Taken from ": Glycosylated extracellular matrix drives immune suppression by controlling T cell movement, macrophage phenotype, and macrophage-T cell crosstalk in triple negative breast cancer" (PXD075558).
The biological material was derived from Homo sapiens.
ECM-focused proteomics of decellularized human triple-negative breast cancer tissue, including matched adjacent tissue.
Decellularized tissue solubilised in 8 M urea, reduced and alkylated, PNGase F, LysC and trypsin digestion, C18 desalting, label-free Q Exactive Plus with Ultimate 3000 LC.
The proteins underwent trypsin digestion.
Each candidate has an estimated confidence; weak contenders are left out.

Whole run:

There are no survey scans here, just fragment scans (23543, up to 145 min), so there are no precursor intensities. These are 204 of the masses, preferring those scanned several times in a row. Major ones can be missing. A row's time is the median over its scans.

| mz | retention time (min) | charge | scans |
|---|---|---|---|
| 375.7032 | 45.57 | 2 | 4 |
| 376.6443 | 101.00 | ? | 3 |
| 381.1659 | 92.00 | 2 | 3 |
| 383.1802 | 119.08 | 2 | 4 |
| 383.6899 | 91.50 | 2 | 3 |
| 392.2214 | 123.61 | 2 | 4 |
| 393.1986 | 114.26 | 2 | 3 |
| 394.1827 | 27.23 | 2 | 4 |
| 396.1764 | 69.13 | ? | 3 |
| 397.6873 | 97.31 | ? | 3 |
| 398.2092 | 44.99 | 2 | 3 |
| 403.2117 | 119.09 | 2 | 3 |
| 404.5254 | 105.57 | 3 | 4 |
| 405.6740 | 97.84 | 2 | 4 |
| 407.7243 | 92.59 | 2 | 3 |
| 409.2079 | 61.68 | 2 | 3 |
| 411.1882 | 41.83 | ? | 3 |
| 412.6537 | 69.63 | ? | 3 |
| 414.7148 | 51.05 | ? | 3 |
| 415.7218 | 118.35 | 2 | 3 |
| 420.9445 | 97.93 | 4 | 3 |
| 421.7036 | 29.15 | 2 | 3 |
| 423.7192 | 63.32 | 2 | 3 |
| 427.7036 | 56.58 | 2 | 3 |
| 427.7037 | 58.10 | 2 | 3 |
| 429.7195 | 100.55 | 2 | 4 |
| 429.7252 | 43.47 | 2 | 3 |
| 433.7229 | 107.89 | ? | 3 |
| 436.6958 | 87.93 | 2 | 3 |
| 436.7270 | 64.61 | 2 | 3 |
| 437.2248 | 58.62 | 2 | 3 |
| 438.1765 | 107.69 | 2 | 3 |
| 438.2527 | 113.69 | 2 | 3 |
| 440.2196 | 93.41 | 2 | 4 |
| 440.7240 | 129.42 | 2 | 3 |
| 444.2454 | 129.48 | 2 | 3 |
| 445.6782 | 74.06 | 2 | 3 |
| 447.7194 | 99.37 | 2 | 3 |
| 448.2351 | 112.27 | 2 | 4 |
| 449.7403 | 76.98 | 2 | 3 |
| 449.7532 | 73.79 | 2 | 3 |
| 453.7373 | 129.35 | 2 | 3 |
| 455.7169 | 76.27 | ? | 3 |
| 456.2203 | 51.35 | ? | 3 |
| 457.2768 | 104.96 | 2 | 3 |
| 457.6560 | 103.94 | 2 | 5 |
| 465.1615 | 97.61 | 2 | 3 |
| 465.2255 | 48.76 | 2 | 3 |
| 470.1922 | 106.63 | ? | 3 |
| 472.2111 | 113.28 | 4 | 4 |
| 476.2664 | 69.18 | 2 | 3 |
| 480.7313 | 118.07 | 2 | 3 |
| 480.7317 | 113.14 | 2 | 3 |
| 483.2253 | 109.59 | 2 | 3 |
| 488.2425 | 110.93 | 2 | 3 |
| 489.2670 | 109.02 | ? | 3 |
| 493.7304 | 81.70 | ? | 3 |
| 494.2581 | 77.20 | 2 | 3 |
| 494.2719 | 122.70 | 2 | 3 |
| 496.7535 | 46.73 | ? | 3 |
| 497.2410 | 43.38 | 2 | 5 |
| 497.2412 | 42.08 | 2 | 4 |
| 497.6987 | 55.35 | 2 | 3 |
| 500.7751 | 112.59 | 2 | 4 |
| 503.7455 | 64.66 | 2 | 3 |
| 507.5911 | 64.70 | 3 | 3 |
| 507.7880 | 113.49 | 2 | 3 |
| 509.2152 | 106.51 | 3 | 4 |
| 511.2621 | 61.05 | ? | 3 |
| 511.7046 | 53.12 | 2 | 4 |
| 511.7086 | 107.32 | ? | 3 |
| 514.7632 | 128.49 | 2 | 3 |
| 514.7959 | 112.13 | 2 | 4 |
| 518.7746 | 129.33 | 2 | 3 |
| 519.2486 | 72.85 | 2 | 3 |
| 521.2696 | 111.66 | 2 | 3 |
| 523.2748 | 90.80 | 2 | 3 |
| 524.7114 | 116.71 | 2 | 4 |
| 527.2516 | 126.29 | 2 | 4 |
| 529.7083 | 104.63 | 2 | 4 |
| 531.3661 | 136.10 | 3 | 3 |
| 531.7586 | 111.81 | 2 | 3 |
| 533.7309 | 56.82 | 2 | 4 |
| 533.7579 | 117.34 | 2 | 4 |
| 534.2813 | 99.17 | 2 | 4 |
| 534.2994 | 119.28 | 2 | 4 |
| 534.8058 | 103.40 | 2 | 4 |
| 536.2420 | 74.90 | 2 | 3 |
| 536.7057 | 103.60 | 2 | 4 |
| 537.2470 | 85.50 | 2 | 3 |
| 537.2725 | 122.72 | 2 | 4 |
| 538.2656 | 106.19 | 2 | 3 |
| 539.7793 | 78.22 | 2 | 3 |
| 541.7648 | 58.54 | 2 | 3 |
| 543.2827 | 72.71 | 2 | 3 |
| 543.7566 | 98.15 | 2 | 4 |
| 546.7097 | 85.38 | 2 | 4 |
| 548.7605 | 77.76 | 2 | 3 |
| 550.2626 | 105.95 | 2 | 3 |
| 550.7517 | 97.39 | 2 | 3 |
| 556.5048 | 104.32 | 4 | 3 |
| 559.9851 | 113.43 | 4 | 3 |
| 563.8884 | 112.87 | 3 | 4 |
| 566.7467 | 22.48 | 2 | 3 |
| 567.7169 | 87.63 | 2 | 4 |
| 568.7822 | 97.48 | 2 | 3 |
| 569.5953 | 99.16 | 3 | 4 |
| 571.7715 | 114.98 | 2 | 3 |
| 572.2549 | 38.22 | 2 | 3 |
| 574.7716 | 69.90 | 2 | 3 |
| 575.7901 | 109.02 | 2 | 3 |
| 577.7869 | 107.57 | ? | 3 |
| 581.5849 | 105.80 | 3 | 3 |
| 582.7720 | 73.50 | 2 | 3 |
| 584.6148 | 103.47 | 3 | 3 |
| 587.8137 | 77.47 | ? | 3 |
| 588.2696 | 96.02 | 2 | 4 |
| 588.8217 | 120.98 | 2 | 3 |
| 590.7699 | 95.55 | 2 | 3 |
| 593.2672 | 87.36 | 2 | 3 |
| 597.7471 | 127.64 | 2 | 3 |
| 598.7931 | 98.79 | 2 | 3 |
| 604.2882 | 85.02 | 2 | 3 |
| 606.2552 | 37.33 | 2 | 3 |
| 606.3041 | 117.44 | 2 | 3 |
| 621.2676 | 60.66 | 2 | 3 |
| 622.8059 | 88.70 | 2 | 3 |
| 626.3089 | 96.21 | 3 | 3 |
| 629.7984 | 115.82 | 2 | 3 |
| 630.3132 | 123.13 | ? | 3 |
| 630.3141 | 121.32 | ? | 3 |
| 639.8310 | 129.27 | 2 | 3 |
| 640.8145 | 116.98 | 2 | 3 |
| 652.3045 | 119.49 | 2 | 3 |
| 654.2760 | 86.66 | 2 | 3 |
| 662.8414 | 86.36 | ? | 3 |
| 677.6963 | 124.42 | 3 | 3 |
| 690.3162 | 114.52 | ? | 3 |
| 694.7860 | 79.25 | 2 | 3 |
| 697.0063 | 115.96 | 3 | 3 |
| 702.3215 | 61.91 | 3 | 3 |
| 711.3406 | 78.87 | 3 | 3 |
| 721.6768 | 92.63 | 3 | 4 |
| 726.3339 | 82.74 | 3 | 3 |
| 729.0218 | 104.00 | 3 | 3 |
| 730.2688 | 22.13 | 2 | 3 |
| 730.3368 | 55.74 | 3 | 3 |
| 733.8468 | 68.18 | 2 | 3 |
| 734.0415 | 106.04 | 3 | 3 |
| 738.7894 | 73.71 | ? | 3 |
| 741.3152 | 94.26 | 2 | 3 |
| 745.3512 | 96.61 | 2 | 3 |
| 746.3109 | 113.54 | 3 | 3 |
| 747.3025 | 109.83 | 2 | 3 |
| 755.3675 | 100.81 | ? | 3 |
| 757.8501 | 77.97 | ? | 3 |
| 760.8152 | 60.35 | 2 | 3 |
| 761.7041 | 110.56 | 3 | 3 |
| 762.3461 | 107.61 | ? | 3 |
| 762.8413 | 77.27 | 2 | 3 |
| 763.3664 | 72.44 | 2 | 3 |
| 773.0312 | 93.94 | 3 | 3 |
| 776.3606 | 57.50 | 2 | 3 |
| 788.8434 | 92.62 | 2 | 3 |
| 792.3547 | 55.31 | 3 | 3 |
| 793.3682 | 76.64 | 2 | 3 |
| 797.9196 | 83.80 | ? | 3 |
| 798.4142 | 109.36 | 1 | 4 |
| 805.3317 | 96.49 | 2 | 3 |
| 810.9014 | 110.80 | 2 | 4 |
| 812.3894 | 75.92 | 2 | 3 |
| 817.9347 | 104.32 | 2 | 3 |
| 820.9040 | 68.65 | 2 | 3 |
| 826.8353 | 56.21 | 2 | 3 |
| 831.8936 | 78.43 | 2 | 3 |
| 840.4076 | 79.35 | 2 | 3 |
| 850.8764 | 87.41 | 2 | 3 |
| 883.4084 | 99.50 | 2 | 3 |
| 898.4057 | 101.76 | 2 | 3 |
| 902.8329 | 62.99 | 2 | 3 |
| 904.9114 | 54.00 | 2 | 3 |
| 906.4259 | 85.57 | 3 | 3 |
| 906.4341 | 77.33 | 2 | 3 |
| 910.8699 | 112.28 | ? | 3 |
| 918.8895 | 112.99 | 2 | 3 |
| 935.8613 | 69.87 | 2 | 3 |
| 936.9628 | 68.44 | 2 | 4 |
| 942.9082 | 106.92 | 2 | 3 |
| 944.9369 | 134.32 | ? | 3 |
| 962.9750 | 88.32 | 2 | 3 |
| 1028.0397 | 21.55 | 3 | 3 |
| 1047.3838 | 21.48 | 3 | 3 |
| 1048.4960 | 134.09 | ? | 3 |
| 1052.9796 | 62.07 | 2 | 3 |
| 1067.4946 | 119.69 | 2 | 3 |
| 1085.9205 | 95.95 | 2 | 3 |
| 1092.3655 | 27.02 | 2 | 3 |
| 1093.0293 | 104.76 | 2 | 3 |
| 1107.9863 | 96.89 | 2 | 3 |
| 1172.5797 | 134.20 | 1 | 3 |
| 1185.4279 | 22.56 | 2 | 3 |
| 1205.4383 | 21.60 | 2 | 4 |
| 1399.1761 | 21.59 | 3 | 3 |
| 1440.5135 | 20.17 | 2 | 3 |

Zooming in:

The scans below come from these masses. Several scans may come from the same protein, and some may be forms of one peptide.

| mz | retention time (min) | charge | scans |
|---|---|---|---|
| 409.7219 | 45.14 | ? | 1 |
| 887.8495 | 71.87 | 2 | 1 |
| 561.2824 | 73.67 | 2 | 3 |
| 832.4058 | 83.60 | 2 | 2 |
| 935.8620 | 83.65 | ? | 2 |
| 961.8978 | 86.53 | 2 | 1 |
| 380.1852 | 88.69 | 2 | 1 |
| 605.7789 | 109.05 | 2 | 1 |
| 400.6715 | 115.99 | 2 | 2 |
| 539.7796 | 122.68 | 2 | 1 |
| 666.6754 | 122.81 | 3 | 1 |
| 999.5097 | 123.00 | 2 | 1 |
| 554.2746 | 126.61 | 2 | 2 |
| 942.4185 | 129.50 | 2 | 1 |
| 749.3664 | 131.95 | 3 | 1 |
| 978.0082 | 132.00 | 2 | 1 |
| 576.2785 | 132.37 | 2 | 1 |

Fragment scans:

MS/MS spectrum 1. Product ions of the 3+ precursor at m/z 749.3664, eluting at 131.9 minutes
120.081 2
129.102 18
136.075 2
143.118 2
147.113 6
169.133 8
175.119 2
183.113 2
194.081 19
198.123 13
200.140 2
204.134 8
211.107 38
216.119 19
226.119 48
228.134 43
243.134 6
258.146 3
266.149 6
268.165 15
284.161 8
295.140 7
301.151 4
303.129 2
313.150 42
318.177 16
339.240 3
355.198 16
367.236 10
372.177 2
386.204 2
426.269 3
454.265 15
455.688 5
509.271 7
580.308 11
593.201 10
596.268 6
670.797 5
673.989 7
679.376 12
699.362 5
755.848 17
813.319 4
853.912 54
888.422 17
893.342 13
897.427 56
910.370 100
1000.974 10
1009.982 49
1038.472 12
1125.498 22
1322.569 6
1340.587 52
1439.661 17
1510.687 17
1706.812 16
Fragment annotation: 129.102 is y1-H2O; 136.075 is imm(Y); 147.113 is y1; 198.123 is internal-QP-CO; 200.140 is a2; 204.134 is y2; 211.107 is b2-NH3; 226.119 is internal-QP; 228.134 is b2; 258.146 is internal-AVS; 266.149 is internal-SPV-H2O; 268.165 is internal-PVA; 284.161 is internal-SPV; 295.140 is internal-PQS-H2O; 301.151 is y3-NH3; 303.129 is internal-SQS; 313.150 is internal-PQS; 318.177 is y3; 355.198 is internal-SPVA; 367.236 is internal-PVAV; 386.204 is internal-AVSQ; 454.265 is internal-PVAVS; 455.688 is y8 2+; 509.271 is internal-PQSPV; 580.308 is internal-PQSPVA; 593.201 is internal-PGC[Carbamidomethyl]YD; 596.268 is y5; 670.797 is y12 2+; 755.848 is y14 2+; 813.319 is y7; 853.912 is y16 2+; 888.422 is y17-H2O 2+; 893.342 is y8-NH3; 897.427 is y17 2+; 910.370 is y8; 1000.974 is y19-H2O 2+; 1009.982 is y19 2+; 1038.472 is y9; 1125.498 is y10; 1322.569 is y12-H2O; 1340.587 is y12; 1439.661 is y13; 1510.687 is y14; 1706.812 is y16
Best hit: VQPQSPVAVSQSKPGC[Carbamidomethyl]YDNGK - 0.99
Source protein: Fibronectin (FN1, P02751)

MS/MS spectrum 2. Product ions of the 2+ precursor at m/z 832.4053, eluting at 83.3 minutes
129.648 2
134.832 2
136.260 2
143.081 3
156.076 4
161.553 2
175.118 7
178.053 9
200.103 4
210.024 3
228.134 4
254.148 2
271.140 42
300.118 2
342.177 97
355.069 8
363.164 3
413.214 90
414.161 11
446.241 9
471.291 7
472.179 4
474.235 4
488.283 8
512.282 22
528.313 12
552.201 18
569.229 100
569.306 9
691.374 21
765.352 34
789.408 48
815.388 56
Fragment annotation: 143.081 is b1; 156.076 is y1; 200.103 is internal-QA; 228.134 is internal-AVG; 271.140 is b2; 300.118 is internal-PSD; 342.177 is b3; 413.214 is b4; 414.161 is internal-PSDN; 472.179 is y4; 512.282 is b5; 552.201 is y5-NH3; 569.229 is y5; 569.306 is b6; 765.352 is y7
Best hit: [Carbamyl]-VQAAVGTSAAPVPSDNH - 0.90
Source protein: Apolipoprotein E (APOE, P02649)

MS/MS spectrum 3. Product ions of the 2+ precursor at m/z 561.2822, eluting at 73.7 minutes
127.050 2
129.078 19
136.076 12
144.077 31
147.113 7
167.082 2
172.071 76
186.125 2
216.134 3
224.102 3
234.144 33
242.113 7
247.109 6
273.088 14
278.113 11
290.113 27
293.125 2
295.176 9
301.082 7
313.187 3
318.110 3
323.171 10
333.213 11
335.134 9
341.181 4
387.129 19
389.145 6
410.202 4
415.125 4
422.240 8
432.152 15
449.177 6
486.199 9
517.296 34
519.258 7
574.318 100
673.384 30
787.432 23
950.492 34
Fragment annotation: 136.076 is imm(Y); 144.077 is a1; 147.113 is y1; 172.071 is b1; 216.134 is y2-H2O; 224.102 is internal-GPS-H2O; 234.144 is y2; 242.113 is internal-GPS; 278.113 is internal-YN; 318.110 is b2-NH3; 333.213 is y3; 335.134 is b2; 341.181 is internal-VGPS; 432.152 is b3-NH3; 449.177 is b3; 517.296 is y5; 574.318 is y6; 673.384 is y7; 787.432 is y8; 950.492 is y9
Best hit: [Carbamyl]-QYNVGPSVSK - 0.85
Source protein: Fibronectin (FN1, P02751)

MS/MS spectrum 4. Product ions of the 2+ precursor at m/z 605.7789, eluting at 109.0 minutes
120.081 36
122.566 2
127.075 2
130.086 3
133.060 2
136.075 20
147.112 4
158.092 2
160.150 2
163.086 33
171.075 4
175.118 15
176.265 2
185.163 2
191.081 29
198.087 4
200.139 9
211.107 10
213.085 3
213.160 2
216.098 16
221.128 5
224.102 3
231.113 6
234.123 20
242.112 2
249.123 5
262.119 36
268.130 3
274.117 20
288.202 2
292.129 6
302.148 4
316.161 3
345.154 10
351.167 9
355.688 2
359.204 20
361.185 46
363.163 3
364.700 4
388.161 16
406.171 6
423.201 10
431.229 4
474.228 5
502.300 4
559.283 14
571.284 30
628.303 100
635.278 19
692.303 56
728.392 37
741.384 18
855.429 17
Fragment annotation: 120.081 is imm(F); 158.092 is y1-NH3; 163.086 is a1; 175.118 is y1; 191.081 is b1; 274.117 is b2-H2O; 292.129 is b2; 359.204 is y3-CH4SO; 388.161 is b3-H2O; 406.171 is b3; 423.201 is y3; 474.228 is y4-CH4SO; 571.284 is y5-CH4SO; 628.303 is y6-CH4SO; 635.278 is y5; 692.303 is y6; 741.384 is y7-CH4SO; 855.429 is y8-CH4SO
Best hit: [Carbamyl]-FTNIGPDTM[Oxidation]R - 0.85
Source protein: Fibronectin (FN1, P02751)

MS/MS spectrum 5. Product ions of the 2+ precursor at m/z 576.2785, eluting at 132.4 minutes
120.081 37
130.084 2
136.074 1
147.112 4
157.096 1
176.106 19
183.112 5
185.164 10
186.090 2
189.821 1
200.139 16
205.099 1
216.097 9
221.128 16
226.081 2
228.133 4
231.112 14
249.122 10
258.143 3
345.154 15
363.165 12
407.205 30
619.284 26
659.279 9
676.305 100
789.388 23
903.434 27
Fragment annotation: 120.081 is imm(F); 200.139 is internal-NI-CO; 216.097 is internal-TN; 221.128 is a2; 228.133 is internal-NI; 231.112 is b2-H2O; 249.122 is b2; 345.154 is b3-H2O; 363.165 is b3; 407.205 is y3; 619.284 is y5; 659.279 is y6-NH3; 676.305 is y6; 789.388 is y7; 903.434 is y8
Best hit: FTNIGPDTMR - 0.99
Source protein: Fibronectin (FN1, P02751)

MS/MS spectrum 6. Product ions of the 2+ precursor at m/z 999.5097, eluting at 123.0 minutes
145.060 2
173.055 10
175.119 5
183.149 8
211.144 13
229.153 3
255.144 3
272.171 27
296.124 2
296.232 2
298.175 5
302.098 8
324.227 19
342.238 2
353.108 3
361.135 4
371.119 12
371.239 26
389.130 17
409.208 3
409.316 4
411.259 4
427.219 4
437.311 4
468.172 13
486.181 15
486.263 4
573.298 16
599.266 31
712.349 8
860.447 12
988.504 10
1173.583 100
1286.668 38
Fragment annotation: 145.060 is a1; 173.055 is b1; 175.119 is y1; 183.149 is internal-PL-CO; 211.144 is internal-PL; 255.144 is y2-NH3; 272.171 is y2; 298.175 is internal-SPL; 302.098 is b2; 324.227 is internal-PLL; 361.135 is a3; 371.119 is b3-H2O; 371.239 is y3; 389.130 is b3; 411.259 is internal-SPLL; 427.219 is internal-ESPL; 437.311 is internal-PLLI; 468.172 is b4-H2O; 486.181 is b4; 486.263 is y4; 573.298 is y5; 599.266 is b5; 712.349 is b6; 860.447 is y8; 988.504 is y9; 1173.583 is y11; 1286.668 is y12
Best hit: [Carbamyl]-EESPLLIGQQSTVSDVPR - 0.90
Source protein: Fibronectin (FN1, P02751)

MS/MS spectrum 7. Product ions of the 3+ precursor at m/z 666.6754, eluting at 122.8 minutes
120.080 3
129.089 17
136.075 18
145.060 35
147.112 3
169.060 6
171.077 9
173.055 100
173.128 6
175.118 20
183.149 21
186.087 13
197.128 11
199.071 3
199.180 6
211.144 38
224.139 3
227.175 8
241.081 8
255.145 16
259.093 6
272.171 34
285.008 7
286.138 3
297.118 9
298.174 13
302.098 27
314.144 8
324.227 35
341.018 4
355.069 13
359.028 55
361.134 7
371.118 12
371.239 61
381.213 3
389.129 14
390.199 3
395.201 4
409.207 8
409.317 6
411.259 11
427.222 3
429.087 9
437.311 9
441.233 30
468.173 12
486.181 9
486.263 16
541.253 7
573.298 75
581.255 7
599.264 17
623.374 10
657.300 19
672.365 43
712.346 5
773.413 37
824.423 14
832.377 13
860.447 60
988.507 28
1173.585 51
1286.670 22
The same neutral mass as scan 6, at another charge and at about the same time. Recurring here: scan 6's y2, y3, y4, y5, y8, y9, y11 and y12.
Fragment annotation: 145.060 is a1; 173.055 is b1; 175.118 is y1; 183.149 is internal-PL-CO; 186.087 is internal-GQ; 197.128 is internal-VP; 199.180 is internal-LL-CO; 211.144 is internal-PL; 227.175 is internal-LL; 255.145 is y2-NH3; 272.171 is y2; 298.174 is internal-SPL; 302.098 is b2; 314.144 is internal-GQQ; 324.227 is internal-PLL; 361.134 is a3; 371.118 is b3-H2O; 371.239 is y3; 389.129 is b3; 411.259 is internal-SPLL; 437.311 is internal-PLLI; 468.173 is b4-H2O; 486.181 is b4; 486.263 is y4; 573.298 is y5; 581.255 is b5-H2O; 599.264 is b5; 672.365 is y6; 712.346 is b6; 773.413 is y7; 860.447 is y8; 988.507 is y9; 1173.585 is y11; 1286.670 is y12
Best hit: [Carbamyl]-EESPLLIGQQSTVSDVPR - 0.90
Source protein: Fibronectin (FN1, P02751)

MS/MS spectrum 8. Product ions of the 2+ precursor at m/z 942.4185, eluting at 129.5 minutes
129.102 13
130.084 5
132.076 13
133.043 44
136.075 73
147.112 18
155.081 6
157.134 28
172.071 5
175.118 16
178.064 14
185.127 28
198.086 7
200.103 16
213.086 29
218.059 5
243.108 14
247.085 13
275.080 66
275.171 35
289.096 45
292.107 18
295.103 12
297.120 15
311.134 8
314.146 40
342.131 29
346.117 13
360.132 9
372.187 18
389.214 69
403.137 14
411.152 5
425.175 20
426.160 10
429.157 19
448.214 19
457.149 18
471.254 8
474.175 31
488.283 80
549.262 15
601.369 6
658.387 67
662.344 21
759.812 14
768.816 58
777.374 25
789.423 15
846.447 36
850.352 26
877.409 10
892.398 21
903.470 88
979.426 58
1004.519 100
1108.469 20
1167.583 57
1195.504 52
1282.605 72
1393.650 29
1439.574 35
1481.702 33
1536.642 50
Fragment annotation: 129.102 is y1-H2O; 130.084 is y1-NH3; 133.043 is imm(C(cam)); 136.075 is imm(Y); 147.112 is y1; 172.071 is internal-NG; 200.103 is internal-QA; 218.059 is internal-GC[Carbamidomethyl]; 243.108 is internal-NGA; 247.085 is a3; 275.080 is b3; 275.171 is y3; 289.096 is internal-C[Carbamidomethyl]Q; 346.117 is internal-GC[Carbamidomethyl]Q; 360.132 is internal-C[Carbamidomethyl]QA; 372.187 is y4-NH3; 389.214 is y4; 403.137 is b4; 457.149 is b5-NH3; 471.254 is y5-NH3; 474.175 is b5; 488.283 is y5; 601.369 is y6; 658.387 is y7; 789.423 is y8; 846.447 is y9; 903.470 is y10; 1004.519 is y11; 1167.583 is y12; 1282.605 is y13; 1393.650 is y14-NH3; 1481.702 is y15
Best hit: GGC[Carbamidomethyl]QAQDYTGGMGIVNGAK - 0.99
Source protein: Adipocyte enhancer-binding protein 1 (AEBP1, Q8IUX7)

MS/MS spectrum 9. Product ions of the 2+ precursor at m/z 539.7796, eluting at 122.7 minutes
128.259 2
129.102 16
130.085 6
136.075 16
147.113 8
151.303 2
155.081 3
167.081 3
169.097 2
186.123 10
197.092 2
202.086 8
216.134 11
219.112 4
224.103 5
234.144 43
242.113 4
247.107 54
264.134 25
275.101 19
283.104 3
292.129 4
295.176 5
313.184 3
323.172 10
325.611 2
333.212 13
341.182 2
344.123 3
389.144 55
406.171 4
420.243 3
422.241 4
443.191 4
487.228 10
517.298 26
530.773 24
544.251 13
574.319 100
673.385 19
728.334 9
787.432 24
Compared with scan 3, the neutral mass is about 43.01 Da lighter. The peaks in common include scan 3's y1, y2, y3, y5, y6, y7 and y8. Shifted by that mass: scan 3's b2 to 292.129, b3 to 406.171.
Fragment annotation: 129.102 is y1-H2O; 130.085 is y1-NH3; 136.075 is imm(Y); 147.113 is y1; 155.081 is internal-GP; 216.134 is y2-H2O; 224.103 is internal-GPS-H2O; 234.144 is y2; 242.113 is internal-GPS; 264.134 is a2; 275.101 is b2-NH3; 292.129 is b2; 333.212 is y3; 341.182 is internal-VGPS; 389.144 is b3-NH3; 406.171 is b3; 420.243 is y4; 487.228 is b4-H2O; 517.298 is y5; 530.773 is parent-H2O 2+; 544.251 is b5-H2O; 574.319 is y6; 673.385 is y7; 728.334 is b7-H2O; 787.432 is y8
Best hit: QYNVGPSVSK - 0.99
Source protein: Fibronectin (FN1, P02751)

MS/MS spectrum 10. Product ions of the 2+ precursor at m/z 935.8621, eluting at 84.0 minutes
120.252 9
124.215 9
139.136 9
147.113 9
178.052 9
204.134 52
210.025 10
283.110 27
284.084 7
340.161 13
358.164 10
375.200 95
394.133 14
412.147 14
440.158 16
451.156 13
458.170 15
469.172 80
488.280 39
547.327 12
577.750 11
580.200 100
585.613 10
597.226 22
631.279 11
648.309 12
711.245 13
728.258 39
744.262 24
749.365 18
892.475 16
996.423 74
Fragment annotation: 147.113 is y1; 204.134 is y2; 375.200 is y4; 394.133 is b4-H2O; 412.147 is b4; 451.156 is b5-H2O; 469.172 is b5; 488.280 is y5; 580.200 is b6-NH3; 597.226 is b6; 631.279 is y6-NH3; 648.309 is y6; 711.245 is b7-NH3; 728.258 is b7; 749.365 is y7; 996.423 is y9
Best hit: [Gln->pyro-Glu]-QGENGQMM[Oxidation]SC[Carbamidomethyl]TC[Carbamidomethyl]LGNGK - 0.55 / [Gln->pyro-Glu]-QGENGQM[Oxidation]MSC[Carbamidomethyl]TC[Carbamidomethyl]LGNGK - 0.40
The peaks do not settle the modification site.
Source protein: Fibronectin (FN1, P02751)

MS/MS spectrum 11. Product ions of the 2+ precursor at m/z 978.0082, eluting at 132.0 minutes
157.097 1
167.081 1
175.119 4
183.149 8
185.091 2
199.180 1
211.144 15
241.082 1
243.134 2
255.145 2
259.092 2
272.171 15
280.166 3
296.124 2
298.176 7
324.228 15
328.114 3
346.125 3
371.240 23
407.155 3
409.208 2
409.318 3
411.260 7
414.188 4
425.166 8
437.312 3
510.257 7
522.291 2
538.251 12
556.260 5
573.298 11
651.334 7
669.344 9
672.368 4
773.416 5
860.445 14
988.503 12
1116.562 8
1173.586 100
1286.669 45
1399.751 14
Compared with scan 7, this peptide measures about 43.00 Da lighter. The peaks in common include that scan's y3, y5, y6, y7, y8, y9, y11 and y12. Shifted by that mass: scan 7's b2 to 259.092, b3 to 346.125, b5 to 556.260, b6 to 669.344.
Fragment annotation: 157.097 is internal-SP-CO; 167.081 is internal-SP-H2O; 175.119 is y1; 183.149 is internal-PL-CO; 185.091 is internal-SP; 211.144 is internal-PL; 241.082 is b2-H2O; 255.145 is y2-NH3; 259.092 is b2; 272.171 is y2; 280.166 is internal-SPL-H2O; 298.176 is internal-SPL; 324.228 is internal-PLL; 328.114 is b3-H2O; 346.125 is b3; 371.240 is y3; 411.260 is internal-SPLL; 425.166 is b4-H2O; 437.312 is internal-PLLI; 538.251 is b5-H2O; 556.260 is b5; 573.298 is y5; 651.334 is b6-H2O; 669.344 is b6; 672.368 is y6; 773.416 is y7; 860.445 is y8; 988.503 is y9; 1116.562 is y10; 1173.586 is y11; 1286.669 is y12; 1399.751 is y13
Best hit: EESPLLIGQQSTVSDVPR - 0.99
Source protein: Fibronectin (FN1, P02751)

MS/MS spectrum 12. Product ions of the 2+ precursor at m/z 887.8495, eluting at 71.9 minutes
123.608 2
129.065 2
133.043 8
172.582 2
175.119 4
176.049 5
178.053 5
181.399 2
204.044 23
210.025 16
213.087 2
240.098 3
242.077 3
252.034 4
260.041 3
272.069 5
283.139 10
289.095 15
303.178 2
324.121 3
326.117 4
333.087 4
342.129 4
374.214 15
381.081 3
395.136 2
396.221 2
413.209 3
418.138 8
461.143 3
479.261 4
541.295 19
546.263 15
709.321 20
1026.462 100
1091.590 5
Fragment annotation: 133.043 is imm(C(cam)); 175.119 is y1; 176.049 is a1; 204.044 is b1; 283.139 is internal-QPG; 289.095 is internal-QC[Carbamidomethyl]; 303.178 is y2; 333.087 is b2; 374.214 is y3; 418.138 is internal-EQC[Carbamidomethyl]; 461.143 is b3; 546.263 is y5; 709.321 is y6; 1026.462 is y9
Best hit: [Carbamyl]-C[Carbamidomethyl]EQC[Carbamidomethyl]QPGYYGDAQR - 0.90
Source protein: Basement membrane-specific heparan sulfate proteoglycan core protein (HSPG2, P98160)

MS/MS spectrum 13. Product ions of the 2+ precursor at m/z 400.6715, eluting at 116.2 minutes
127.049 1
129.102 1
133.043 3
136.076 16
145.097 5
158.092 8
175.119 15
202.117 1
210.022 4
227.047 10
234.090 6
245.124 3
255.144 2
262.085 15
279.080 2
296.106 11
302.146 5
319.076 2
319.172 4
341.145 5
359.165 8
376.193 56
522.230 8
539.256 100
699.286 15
Fragment annotation: 133.043 is imm(C(cam)); 136.076 is imm(Y); 158.092 is y1-NH3; 175.119 is y1; 234.090 is a2; 245.124 is y2-NH3; 262.085 is b2; 302.146 is y3-NH3; 319.172 is y3; 341.145 is y6-H2O 2+; 359.165 is y4-NH3; 376.193 is y4; 522.230 is y5-NH3; 539.256 is y5; 699.286 is y6
Best hit: TC[Carbamidomethyl]YGGSR - 0.99
Source protein: Fibronectin (FN1, P02751)

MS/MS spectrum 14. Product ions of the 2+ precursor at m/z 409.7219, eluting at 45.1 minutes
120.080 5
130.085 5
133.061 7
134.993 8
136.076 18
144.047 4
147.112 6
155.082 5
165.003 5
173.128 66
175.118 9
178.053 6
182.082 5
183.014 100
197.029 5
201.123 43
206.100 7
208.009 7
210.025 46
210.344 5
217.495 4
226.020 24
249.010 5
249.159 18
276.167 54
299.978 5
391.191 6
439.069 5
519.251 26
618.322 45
Fragment annotation: 173.128 is a2; 175.118 is y1; 201.123 is b2; 276.167 is y2; 391.191 is y3; 519.251 is y4; 618.322 is y5
Best hit: SLVQDTR - 0.85
Source protein: Adipocyte enhancer-binding protein 1 (AEBP1, Q8IUX7)

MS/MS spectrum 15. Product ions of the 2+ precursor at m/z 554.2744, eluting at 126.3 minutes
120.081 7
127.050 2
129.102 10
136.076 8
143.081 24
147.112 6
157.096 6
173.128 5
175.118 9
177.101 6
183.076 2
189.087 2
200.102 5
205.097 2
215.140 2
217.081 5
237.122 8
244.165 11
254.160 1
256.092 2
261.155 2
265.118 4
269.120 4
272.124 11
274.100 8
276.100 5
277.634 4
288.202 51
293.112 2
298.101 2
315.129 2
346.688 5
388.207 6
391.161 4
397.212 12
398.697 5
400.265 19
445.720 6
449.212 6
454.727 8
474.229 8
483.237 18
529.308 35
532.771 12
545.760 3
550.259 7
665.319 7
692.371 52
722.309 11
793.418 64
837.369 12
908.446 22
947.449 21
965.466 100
Fragment annotation: 129.102 is y1-H2O; 136.076 is imm(Y); 143.081 is b1; 147.112 is y1; 189.087 is internal-DT-CO; 200.102 is b2; 217.081 is internal-DT; 237.122 is internal-TY-CO; 244.165 is y2; 254.160 is internal-RP; 256.092 is internal-GDT-H2O; 265.118 is internal-TY; 274.100 is internal-GDT; 293.112 is internal-YE; 315.129 is b3; 346.688 is y5 2+; 388.207 is y6-H2O 2+; 397.212 is y6 2+; 400.265 is y3; 445.720 is y7-H2O 2+; 449.212 is internal-YER; 454.727 is y7 2+; 474.229 is y8-H2O 2+; 483.237 is y8 2+; 529.308 is y4; 545.760 is parent-NH3 2+; 550.259 is internal-TYER; 692.371 is y5; 793.418 is y6; 908.446 is y7; 947.449 is y8-H2O; 965.466 is y8
Best hit: [Carbamyl]-VGDTYERPK - 0.70
Source protein: Fibronectin (FN1, P02751), if the peptide is right

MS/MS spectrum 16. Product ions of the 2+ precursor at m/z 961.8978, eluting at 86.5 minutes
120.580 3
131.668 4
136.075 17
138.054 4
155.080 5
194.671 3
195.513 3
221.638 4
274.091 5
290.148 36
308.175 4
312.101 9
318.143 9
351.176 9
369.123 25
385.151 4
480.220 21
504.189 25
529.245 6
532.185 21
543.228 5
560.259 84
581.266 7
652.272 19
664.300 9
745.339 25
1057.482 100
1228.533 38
Fragment annotation: 136.075 is imm(Y); 155.080 is internal-PG; 312.101 is b3; 318.143 is internal-PGY; 369.123 is b4; 504.189 is a5; 529.245 is y9 2+; 532.185 is b5; 543.228 is y4-NH3; 560.259 is y4; 652.272 is internal-PGYYGN; 745.339 is y6; 1057.482 is y9
Best hit: C[Pyro-carbamidomethyl]APGYYGNPSQGQPC[Carbamidomethyl]QR - 0.40
Source protein: Basement membrane-specific heparan sulfate proteoglycan core protein (HSPG2, P98160), if the peptide is right

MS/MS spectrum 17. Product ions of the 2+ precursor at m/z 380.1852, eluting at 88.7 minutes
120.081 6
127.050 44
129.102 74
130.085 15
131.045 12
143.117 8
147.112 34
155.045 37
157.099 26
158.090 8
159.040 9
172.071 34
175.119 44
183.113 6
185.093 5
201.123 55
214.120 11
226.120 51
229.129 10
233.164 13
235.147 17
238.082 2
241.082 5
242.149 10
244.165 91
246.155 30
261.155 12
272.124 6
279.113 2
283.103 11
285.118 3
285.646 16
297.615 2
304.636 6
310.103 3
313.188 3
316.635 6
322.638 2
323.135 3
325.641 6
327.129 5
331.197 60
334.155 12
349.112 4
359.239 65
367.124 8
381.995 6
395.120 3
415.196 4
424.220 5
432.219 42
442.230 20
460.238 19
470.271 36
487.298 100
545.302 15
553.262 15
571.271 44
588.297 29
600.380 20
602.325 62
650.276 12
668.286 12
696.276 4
Fragment annotation: 129.102 is y1-H2O; 130.085 is y1-NH3; 147.112 is y1; 155.045 is b2-NH3; 172.071 is b2; 244.165 is y2; 283.103 is b3-NH3; 285.646 is y5-H2O 2+; 313.188 is y3-H2O; 331.197 is y3; 442.230 is y4-H2O; 460.238 is y4; 571.271 is y5-NH3; 588.297 is y5
Best hit: GNQESPK - 0.98
Source protein: Fibronectin (FN1, P02751)

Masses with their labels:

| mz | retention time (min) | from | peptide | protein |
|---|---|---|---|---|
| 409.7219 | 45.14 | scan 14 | SLVQDTR | AEBP1 |
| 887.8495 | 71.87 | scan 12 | [Carbamyl]-C[Carbamidomethyl]EQC[Carbamidomethyl]QPGYYGDAQR | HSPG2 |
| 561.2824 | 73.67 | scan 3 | [Carbamyl]-QYNVGPSVSK | FN1 |
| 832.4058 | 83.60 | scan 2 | [Carbamyl]-VQAAVGTSAAPVPSDNH | APOE |
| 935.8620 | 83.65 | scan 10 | [Gln->pyro-Glu]-QGENGQMM[Oxidation]SC[Carbamidomethyl]TC[Carbamidomethyl]LGNGK (site uncertain) | FN1 |
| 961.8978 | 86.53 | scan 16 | C[Pyro-carbamidomethyl]APGYYGNPSQGQPC[Carbamidomethyl]QR (only a guess) | HSPG2, if the peptide is right |
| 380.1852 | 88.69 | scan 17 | GNQESPK | FN1 |
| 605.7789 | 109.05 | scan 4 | [Carbamyl]-FTNIGPDTM[Oxidation]R | FN1 |
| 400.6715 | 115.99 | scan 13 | TC[Carbamidomethyl]YGGSR | FN1 |
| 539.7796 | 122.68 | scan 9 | QYNVGPSVSK | FN1 |
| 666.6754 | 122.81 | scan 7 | [Carbamyl]-EESPLLIGQQSTVSDVPR | FN1 |
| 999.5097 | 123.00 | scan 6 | [Carbamyl]-EESPLLIGQQSTVSDVPR | FN1 |
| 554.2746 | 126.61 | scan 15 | [Carbamyl]-VGDTYERPK (uncertain) | FN1, if the peptide is right |
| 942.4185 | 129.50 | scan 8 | GGC[Carbamidomethyl]QAQDYTGGMGIVNGAK | AEBP1 |
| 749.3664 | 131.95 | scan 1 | VQPQSPVAVSQSKPGC[Carbamidomethyl]YDNGK | FN1 |
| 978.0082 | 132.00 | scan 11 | EESPLLIGQQSTVSDVPR | FN1 |
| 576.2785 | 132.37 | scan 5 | FTNIGPDTMR | FN1 |

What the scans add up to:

- Scans 1, 3, 4, 5, 6, 7, 9, 10, 11, 13 and 17: 7 peptides of Fibronectin (FN1, P02751). These scans cover residues 37-57, 77-83, 1041-1050, 1071-1077, 1366-1375, 1526-1543 and 2358-2374 of its 2477 residues. Scan 15 may belong here too.
- Scans 8 and 14: 2 peptides of Adipocyte enhancer-binding protein 1 (AEBP1, Q8IUX7). These scans cover residues 655-661 and 832-850 of its 1158 residues.